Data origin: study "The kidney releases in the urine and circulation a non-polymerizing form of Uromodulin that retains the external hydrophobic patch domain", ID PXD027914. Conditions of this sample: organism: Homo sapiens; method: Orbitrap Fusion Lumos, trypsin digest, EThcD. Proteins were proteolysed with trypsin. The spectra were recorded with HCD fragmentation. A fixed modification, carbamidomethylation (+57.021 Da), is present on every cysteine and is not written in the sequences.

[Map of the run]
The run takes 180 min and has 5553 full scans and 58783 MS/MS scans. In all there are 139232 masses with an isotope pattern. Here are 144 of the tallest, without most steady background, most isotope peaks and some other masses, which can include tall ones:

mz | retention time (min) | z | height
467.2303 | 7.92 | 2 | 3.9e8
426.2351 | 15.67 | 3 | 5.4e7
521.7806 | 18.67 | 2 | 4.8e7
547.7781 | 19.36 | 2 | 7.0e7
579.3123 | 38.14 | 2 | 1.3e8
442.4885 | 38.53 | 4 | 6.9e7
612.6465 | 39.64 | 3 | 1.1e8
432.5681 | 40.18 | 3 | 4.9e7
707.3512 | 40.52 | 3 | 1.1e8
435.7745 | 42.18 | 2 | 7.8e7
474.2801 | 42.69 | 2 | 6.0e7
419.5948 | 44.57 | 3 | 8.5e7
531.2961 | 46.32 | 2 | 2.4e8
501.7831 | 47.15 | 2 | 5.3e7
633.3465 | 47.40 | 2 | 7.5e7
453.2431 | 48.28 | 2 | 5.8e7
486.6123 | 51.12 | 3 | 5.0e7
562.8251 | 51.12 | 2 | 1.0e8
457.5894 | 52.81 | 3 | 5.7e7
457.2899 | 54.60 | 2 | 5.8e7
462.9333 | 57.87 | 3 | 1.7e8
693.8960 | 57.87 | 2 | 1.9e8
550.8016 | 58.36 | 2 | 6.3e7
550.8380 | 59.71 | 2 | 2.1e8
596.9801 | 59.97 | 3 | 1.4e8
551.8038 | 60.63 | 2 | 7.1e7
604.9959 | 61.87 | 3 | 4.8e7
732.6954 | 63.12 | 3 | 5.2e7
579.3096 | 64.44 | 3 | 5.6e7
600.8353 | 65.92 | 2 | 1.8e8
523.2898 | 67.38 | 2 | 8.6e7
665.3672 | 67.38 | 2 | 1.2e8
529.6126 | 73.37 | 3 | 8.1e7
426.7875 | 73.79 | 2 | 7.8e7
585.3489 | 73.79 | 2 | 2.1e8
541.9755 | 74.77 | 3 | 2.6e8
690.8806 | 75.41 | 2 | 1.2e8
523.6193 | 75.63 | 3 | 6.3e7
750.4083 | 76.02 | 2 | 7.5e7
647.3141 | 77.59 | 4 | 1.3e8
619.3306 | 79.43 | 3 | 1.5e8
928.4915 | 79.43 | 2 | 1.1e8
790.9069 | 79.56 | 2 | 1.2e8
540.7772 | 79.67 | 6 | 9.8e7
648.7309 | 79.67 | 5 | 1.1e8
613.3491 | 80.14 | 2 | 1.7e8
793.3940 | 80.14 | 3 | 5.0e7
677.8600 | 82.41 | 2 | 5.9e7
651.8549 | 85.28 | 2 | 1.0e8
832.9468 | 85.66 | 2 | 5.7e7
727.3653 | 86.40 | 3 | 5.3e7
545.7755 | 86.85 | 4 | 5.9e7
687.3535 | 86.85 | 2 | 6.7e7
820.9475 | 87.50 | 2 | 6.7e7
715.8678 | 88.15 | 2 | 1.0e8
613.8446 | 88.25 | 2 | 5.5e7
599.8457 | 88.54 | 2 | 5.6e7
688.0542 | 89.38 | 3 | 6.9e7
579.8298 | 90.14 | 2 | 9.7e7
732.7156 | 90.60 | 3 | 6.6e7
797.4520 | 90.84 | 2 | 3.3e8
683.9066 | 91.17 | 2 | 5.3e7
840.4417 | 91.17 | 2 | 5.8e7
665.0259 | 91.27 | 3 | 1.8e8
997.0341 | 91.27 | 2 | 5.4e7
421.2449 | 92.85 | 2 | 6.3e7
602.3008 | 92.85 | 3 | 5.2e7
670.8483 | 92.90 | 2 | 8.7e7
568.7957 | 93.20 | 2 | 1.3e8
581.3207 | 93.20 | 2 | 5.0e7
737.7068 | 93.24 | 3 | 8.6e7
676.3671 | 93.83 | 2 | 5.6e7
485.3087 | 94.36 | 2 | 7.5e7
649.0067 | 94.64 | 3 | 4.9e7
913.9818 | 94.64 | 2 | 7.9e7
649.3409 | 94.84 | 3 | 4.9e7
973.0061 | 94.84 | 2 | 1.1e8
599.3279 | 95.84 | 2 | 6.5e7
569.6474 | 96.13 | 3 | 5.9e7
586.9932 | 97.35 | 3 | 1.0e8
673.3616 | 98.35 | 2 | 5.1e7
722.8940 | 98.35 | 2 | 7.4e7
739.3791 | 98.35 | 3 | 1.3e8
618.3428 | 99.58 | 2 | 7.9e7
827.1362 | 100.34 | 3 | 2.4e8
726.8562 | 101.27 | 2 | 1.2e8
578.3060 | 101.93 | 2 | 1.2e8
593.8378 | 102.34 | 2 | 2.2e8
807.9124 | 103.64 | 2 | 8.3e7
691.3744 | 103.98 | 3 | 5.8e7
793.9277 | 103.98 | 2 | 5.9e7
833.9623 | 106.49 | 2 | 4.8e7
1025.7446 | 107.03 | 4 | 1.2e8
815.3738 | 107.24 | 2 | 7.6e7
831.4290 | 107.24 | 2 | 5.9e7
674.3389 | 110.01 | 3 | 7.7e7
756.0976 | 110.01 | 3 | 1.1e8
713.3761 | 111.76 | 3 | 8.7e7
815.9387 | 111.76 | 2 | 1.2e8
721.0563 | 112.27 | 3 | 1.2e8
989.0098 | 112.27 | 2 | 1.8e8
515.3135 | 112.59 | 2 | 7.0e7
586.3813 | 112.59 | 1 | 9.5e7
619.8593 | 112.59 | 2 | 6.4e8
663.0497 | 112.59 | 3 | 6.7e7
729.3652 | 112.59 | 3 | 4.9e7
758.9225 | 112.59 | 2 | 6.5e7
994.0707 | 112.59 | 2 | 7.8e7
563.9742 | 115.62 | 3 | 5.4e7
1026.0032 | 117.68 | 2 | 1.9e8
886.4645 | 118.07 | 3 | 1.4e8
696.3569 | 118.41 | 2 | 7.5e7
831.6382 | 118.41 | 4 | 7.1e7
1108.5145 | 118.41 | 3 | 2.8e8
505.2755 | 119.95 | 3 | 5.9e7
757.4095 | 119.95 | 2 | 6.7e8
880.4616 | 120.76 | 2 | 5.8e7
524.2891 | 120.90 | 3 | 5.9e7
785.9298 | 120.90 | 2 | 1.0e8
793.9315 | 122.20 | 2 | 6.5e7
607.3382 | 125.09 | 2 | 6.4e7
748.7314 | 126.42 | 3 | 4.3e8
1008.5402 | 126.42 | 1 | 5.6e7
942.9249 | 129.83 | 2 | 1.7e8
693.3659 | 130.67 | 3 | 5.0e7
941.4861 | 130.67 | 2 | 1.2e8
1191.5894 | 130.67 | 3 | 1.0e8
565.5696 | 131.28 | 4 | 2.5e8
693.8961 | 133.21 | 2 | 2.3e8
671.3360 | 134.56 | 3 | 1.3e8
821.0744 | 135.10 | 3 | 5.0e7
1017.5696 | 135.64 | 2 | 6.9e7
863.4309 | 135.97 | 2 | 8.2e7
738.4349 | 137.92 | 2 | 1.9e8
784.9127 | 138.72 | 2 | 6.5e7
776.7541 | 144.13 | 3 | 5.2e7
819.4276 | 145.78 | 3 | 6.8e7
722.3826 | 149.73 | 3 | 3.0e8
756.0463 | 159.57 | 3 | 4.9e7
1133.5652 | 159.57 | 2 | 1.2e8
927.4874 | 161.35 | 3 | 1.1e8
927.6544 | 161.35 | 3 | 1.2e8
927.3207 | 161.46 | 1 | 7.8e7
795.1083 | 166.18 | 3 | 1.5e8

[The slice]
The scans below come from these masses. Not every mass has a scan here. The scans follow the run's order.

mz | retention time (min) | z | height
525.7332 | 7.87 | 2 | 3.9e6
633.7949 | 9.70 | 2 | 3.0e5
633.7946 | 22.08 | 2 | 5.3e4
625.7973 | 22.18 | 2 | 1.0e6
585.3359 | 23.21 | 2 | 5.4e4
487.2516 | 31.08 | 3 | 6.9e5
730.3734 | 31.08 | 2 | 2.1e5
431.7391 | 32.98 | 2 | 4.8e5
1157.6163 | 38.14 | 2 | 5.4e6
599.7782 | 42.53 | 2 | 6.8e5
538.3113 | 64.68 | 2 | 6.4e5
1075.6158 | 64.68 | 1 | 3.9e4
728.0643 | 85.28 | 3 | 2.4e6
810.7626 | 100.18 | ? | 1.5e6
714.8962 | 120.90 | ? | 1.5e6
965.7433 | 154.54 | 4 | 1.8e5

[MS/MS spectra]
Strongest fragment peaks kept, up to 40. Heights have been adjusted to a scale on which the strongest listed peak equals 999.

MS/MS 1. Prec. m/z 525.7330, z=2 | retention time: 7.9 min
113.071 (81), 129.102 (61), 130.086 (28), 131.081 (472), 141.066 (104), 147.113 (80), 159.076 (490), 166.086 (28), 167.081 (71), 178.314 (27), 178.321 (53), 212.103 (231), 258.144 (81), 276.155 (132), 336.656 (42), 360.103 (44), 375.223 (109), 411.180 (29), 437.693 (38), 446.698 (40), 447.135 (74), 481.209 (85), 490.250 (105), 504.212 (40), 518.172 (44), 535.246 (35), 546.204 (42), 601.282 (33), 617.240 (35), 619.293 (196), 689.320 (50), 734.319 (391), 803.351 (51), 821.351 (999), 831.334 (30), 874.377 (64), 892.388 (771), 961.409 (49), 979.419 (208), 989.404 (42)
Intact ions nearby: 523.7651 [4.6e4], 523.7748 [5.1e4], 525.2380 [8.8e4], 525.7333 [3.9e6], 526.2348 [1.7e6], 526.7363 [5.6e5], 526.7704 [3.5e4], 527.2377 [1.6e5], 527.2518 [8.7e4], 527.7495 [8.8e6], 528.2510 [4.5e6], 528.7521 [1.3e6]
Proposed peptide: ASASDEDVEK (0.99)
Labelled peaks: 129.102 y1-H2O, 130.086 y1-NH3, 131.081 a2, 141.066 b2-H2O, 147.113 y1, 159.076 b2, 212.103 b3-H2O, 258.144 y2-H2O, 276.155 y2, 360.103 int. DED, 375.223 y3, 411.180 y7^2, 437.693 y8-H2O^2, 446.698 y8^2, 447.135 int. SDED, 481.209 y9-H2O^2, 490.250 y4, 601.282 y5-H2O, 619.293 y5, 734.319 y6, 821.351 y7, 874.377 y8-H2O, 892.388 y8, 961.409 y9-H2O, 979.419 y9

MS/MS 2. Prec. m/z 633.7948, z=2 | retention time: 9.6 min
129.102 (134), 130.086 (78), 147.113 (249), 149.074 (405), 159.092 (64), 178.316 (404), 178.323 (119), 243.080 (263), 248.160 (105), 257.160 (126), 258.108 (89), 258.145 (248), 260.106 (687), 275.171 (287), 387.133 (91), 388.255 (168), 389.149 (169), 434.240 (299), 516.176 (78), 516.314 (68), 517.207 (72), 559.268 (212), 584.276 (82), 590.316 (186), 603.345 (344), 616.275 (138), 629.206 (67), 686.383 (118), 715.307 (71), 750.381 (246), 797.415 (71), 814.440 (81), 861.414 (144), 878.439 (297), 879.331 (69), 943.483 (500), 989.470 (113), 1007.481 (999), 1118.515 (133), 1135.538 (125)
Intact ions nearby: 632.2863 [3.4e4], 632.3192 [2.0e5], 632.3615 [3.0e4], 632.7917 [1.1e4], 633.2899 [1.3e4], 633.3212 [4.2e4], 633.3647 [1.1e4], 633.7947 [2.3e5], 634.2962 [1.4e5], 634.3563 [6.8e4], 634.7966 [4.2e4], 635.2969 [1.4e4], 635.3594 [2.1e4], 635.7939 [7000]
Proposed peptide: MQEQM[Oxidation]SQIQK (0.99)
Labelled peaks: 129.102 y1-H2O, 130.086 y1-NH3, 147.113 y1, 243.080 b2-NH3, 257.160 y2-H2O, 258.108 int. QE, 258.145 y2-NH3, 260.106 b2, 275.171 y2, 388.255 y3, 389.149 b3, 516.314 y4, 517.207 b4, 559.268 y9-H2O^2, 603.345 y5, 686.383 y6-CH4SO, 750.381 y6, 814.440 y7-CH4SO, 861.414 y7-NH3, 878.439 y7, 879.331 b7, 943.483 y8-CH4SO, 989.470 y8-H2O, 1007.481 y8, 1118.515 y9-NH3, 1135.538 y9

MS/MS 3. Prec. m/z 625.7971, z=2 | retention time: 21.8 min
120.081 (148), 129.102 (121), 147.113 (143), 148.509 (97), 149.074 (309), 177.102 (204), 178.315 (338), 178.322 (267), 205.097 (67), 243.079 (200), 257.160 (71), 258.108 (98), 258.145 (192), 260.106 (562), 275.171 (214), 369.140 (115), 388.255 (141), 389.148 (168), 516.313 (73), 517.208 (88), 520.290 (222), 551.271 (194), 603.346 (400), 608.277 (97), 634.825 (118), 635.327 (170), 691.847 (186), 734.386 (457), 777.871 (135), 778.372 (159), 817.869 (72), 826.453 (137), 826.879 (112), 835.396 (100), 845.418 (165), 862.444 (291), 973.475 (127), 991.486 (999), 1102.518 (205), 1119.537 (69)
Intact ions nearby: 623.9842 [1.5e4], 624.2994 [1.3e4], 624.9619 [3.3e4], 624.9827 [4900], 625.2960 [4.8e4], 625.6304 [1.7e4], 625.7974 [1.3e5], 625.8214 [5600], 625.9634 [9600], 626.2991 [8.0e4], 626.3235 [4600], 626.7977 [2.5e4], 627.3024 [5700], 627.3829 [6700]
Relative to scan 2, this peptide measures about 16.00 Da lighter. Recurring here: that scan's b2, b3, b4, y1, y2, y3, y4 and y5. Shifted by that mass: that scan's y6 to 734.386, y7 to 862.444, y8 to 991.486, y9 to 1119.537.
Proposed peptide: MQEQMSQIQK (0.99)
Labelled peaks: 129.102 y1-H2O, 147.113 y1, 243.079 b2-NH3, 257.160 y2-H2O, 258.108 int. QE, 258.145 y2-NH3, 260.106 b2, 275.171 y2, 388.255 y3, 389.148 b3, 516.313 y4, 517.208 b4, 551.271 y9-H2O^2, 603.346 y5, 734.386 y6, 845.418 y7-NH3, 862.444 y7, 973.475 y8-H2O, 991.486 y8, 1102.518 y9-NH3, 1119.537 y9

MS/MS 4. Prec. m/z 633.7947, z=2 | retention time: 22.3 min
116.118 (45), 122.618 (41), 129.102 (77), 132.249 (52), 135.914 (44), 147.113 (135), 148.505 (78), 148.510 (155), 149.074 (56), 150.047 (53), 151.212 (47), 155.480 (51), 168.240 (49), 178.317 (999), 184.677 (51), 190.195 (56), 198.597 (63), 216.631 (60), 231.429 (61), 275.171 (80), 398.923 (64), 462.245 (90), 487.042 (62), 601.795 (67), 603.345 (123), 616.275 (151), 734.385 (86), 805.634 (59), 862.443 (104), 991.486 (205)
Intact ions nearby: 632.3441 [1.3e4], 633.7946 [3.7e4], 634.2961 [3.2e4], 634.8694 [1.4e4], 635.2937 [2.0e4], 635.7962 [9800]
Same precursor as scan 2, but 13 min later. A modification may sit on another residue here, which would move the fragments between the two sites. The peaks in common include that scan's y1, y2 and y5.
Proposed peptide: M[Oxidation]QEQMSQIQK (0.99)
Labelled peaks: 129.102 y1-H2O, 147.113 y1, 275.171 y2, 601.795 parent-CH4SO^2, 603.345 y5, 734.385 y6, 862.443 y7, 991.486 y8

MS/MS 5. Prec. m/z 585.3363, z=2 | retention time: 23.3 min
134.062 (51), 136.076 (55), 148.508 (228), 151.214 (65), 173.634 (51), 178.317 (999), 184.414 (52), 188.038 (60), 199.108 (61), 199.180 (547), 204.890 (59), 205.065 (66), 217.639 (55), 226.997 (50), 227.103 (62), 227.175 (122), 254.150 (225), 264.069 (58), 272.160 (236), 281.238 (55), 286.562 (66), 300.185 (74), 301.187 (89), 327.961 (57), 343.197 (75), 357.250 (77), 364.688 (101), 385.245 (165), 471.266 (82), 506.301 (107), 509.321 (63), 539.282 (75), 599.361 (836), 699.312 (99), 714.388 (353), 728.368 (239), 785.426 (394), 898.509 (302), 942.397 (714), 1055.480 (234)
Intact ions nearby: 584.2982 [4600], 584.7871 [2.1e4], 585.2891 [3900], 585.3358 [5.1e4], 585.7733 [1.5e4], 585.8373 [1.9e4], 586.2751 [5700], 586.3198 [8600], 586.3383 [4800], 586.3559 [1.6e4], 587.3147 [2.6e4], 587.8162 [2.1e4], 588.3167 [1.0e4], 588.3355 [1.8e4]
Proposed peptide: ASILADPAGARK (0.90)
Labelled peaks: 254.150 b3-H2O, 272.160 b3, 300.185 y6^2, 357.250 a4, 385.245 b4, 506.301 y10^2, 599.361 y6, 714.388 y7, 785.426 y8, 898.509 y9

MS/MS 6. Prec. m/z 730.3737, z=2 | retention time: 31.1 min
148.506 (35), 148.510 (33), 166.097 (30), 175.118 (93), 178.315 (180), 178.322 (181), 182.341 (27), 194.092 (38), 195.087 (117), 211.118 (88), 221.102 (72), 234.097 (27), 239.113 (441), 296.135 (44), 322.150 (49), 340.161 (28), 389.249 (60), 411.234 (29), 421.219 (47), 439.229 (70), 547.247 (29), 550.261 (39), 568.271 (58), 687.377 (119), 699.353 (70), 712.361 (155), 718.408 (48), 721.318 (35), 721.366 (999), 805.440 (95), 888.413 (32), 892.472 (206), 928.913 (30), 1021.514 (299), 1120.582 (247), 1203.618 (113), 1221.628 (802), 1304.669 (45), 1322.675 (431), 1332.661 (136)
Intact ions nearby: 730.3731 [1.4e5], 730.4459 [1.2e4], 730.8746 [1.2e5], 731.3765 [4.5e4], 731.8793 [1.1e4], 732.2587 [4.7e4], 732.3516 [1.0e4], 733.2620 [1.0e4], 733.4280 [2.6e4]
Proposed peptide: HTTVESSSLETIR (0.99)
Labelled peaks: 175.118 y1, 211.118 a2, 221.102 b2-H2O, 239.113 b2, 322.150 b3-H2O, 340.161 b3, 389.249 y3, 411.234 a4, 421.219 b4-H2O, 439.229 b4, 550.261 b5-H2O, 568.271 b5, 718.408 y6, 721.366 parent-H2O^2, 805.440 y7, 892.472 y8, 1021.514 y9, 1120.582 y10, 1203.618 y11-H2O, 1221.628 y11, 1304.669 y12-H2O, 1322.675 y12

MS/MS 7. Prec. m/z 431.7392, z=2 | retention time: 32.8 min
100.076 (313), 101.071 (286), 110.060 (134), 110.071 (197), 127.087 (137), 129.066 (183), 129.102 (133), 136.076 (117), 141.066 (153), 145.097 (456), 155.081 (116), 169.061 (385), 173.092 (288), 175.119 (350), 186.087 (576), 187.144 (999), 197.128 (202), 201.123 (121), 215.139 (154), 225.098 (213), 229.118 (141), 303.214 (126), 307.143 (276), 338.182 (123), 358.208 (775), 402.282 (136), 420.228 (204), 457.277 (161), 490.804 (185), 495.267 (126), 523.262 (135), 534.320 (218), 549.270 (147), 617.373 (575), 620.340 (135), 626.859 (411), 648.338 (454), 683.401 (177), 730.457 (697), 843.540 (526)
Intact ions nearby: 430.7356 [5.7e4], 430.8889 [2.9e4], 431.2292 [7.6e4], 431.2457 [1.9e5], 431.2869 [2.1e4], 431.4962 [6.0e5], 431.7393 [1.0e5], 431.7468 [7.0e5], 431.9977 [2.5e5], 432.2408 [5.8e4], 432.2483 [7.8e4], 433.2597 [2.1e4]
Proposed peptide: TIVELCK (0.70)
Labelled peaks: 129.102 y1-H2O, 187.144 a2, 197.128 b2-H2O, 215.139 b2, 307.143 y2, 420.228 y3, 549.270 y4, 648.338 y5
Probable co-eluting peptide: ATGQLGQSHLLSQVKR, 4+, precursor 431.50. Ions: 173.092 b2, 175.119 y1, 303.214 y2, 402.282 y3, 617.373 y5, 730.457 y6, 843.540 y7

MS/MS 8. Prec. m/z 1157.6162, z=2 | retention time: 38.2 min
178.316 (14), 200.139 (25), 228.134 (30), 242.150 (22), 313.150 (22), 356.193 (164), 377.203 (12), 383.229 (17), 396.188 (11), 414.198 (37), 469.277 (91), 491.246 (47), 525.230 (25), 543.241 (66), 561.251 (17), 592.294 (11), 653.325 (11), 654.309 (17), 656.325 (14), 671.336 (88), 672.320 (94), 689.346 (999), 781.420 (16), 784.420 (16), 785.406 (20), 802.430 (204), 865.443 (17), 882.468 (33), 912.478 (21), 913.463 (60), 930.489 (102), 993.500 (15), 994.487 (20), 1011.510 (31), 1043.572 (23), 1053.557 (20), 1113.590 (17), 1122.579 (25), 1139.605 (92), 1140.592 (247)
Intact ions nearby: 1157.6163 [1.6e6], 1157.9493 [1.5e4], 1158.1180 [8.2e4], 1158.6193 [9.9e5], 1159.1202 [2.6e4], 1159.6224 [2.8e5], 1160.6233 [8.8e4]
Proposed peptide: unidentified

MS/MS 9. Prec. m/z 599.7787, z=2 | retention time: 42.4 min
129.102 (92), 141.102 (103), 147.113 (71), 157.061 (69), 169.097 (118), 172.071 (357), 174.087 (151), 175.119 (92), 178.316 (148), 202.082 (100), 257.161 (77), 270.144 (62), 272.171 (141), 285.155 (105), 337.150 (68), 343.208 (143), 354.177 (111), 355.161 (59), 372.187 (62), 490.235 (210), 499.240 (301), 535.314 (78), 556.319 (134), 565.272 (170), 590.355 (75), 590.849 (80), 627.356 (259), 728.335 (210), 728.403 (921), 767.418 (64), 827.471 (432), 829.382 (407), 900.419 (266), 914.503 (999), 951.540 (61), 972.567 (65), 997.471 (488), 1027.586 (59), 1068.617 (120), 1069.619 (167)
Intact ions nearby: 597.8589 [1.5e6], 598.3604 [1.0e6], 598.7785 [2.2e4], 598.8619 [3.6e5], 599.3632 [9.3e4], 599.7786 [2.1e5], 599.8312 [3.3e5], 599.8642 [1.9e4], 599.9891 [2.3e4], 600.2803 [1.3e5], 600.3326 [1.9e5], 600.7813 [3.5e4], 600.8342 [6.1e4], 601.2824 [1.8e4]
Proposed peptide: NSPATYFQDR (0.99)
Labelled peaks: 174.087 a2, 175.119 y1, 202.082 b2, 270.144 int. PAT, 490.235 y8-H2O^2, 499.240 y8^2, 565.272 y4, 728.335 y5, 829.382 y6, 900.419 y7, 997.471 y8
Probable co-eluting peptide: GNISVTANVAPR, 2+, precursor 599.83. Ions: 172.071 b2, 272.171 y2, 285.155 b3, 343.208 y3, 372.187 b4, 556.319 y5, 627.356 y6, 728.403 y7, 827.471 y8, 914.503 y9, 1027.586 y10

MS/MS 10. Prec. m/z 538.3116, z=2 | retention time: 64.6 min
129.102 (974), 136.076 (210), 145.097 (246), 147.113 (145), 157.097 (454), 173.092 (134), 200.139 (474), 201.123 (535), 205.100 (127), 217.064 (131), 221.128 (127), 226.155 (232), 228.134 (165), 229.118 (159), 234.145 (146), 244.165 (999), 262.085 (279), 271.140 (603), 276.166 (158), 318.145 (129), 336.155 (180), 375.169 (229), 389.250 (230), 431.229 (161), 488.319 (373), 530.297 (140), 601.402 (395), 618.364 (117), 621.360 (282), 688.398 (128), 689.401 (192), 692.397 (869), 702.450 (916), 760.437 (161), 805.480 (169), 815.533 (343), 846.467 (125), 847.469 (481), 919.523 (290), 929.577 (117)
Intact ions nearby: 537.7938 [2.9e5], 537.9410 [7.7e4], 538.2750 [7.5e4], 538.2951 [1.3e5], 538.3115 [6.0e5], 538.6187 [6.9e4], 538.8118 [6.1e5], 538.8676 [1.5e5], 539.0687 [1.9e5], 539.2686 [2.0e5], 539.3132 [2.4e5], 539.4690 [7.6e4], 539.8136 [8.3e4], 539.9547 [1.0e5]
Proposed peptide: GVNIAYTIPK (0.99)
Labelled peaks: 129.102 a2, 136.076 imm(Y), 147.113 y1, 157.097 b2, 200.139 int. NI-CO, 226.155 y2-H2O, 228.134 int. NI, 244.165 y2, 271.140 b3, 318.145 int. AYT-H2O, 336.155 int. AYT, 621.360 y5, 692.397 y6, 805.480 y7, 919.523 y8
Probable co-eluting peptide: DLSAAEVITR, 2+, precursor 537.79. Ions: 229.118 b2, 276.166 y2, 389.250 y3, 488.319 y4, 688.398 y6, 846.467 y8

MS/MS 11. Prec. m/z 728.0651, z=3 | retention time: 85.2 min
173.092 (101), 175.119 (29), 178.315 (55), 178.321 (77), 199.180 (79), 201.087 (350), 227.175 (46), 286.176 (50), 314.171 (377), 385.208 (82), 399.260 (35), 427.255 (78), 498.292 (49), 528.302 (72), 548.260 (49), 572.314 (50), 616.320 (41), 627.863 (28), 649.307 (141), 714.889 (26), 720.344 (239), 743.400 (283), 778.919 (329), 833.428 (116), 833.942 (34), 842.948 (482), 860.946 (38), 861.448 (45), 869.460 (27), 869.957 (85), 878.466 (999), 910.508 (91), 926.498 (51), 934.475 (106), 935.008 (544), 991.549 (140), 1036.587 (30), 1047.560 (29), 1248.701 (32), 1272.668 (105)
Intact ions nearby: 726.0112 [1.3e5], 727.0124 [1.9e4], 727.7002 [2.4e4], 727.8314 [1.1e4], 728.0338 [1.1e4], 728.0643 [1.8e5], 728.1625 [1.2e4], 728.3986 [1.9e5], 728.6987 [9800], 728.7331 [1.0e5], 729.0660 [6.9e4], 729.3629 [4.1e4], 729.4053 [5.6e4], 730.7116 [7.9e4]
Proposed peptide: AEIIAQAGRPGALTIATNMAGR (0.99)
Labelled peaks: 173.092 a2, 175.119 y1, 199.180 int. II-CO, 201.087 b2, 227.175 int. II, 286.176 a3, 314.171 b3, 399.260 a4, 427.255 b4, 498.292 b5, 548.260 y5, 649.307 y6, 714.889 y14^2, 720.344 y7, 743.400 y15^2, 778.919 y16^2, 833.428 y8, 833.942 y17-H2O^2, 842.948 y17^2, 869.460 y18-H2O^2, 869.957 y18-NH3^2, 878.466 y18^2, 910.508 b9, 926.498 y19-NH3^2, 934.475 y9, 935.008 y19^2, 991.549 y20^2, 1047.560 y10, 1248.701 b13, 1272.668 y13

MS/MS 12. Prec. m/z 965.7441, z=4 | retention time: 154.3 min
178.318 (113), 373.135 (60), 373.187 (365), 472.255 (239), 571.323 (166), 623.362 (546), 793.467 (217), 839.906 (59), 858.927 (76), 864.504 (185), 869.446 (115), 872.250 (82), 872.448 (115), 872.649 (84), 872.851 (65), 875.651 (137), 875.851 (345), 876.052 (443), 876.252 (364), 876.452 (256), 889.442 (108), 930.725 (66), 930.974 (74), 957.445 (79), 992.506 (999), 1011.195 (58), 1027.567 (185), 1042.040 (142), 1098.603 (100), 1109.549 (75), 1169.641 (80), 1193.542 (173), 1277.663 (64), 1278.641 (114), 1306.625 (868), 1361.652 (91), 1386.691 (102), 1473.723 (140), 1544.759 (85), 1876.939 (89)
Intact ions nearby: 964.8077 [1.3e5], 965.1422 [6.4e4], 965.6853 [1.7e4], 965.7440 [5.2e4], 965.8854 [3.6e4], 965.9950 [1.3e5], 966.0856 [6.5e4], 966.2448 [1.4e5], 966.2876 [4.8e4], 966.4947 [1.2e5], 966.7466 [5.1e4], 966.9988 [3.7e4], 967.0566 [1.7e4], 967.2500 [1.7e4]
Proposed peptide: GGEEIEELAAHGIPFQVVPGITAASGCAAYAGIPLTHR (0.90)
Labelled peaks: 373.135 b4, 373.187 int. PFQ, 472.255 int. PFQV, 571.323 int. PFQVV, 623.362 y5, 793.467 y7, 839.906 b16^2, 858.927 y17^2, 864.504 y8, 889.442 b17^2, 992.506 y20^2, 1027.567 y9, 1042.040 y21^2, 1098.603 y10, 1169.641 y11, 1193.542 b12, 1277.663 y25^2, 1306.625 b13, 1386.691 y13, 1473.723 y14, 1544.759 y15, 1876.939 b18

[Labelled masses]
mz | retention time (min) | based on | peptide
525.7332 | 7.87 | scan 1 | ASASDEDVEK
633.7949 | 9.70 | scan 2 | MQEQM[Oxidation]SQIQK
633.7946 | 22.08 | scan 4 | M[Oxidation]QEQMSQIQK
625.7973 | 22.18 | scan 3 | MQEQMSQIQK
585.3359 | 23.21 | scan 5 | ASILADPAGARK
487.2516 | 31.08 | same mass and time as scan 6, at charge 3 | HTTVESSSLETIR
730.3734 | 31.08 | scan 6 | HTTVESSSLETIR
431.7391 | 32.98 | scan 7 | TIVELCK (uncertain)
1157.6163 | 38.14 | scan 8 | unassigned
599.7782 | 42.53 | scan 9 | NSPATYFQDR
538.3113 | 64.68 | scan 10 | GVNIAYTIPK
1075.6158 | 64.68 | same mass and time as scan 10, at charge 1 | GVNIAYTIPK
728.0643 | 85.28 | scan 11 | AEIIAQAGRPGALTIATNMAGR
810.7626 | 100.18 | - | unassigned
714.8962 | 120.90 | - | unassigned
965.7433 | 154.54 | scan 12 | GGEEIEELAAHGIPFQVVPGITAASGCAAYAGIPLTHR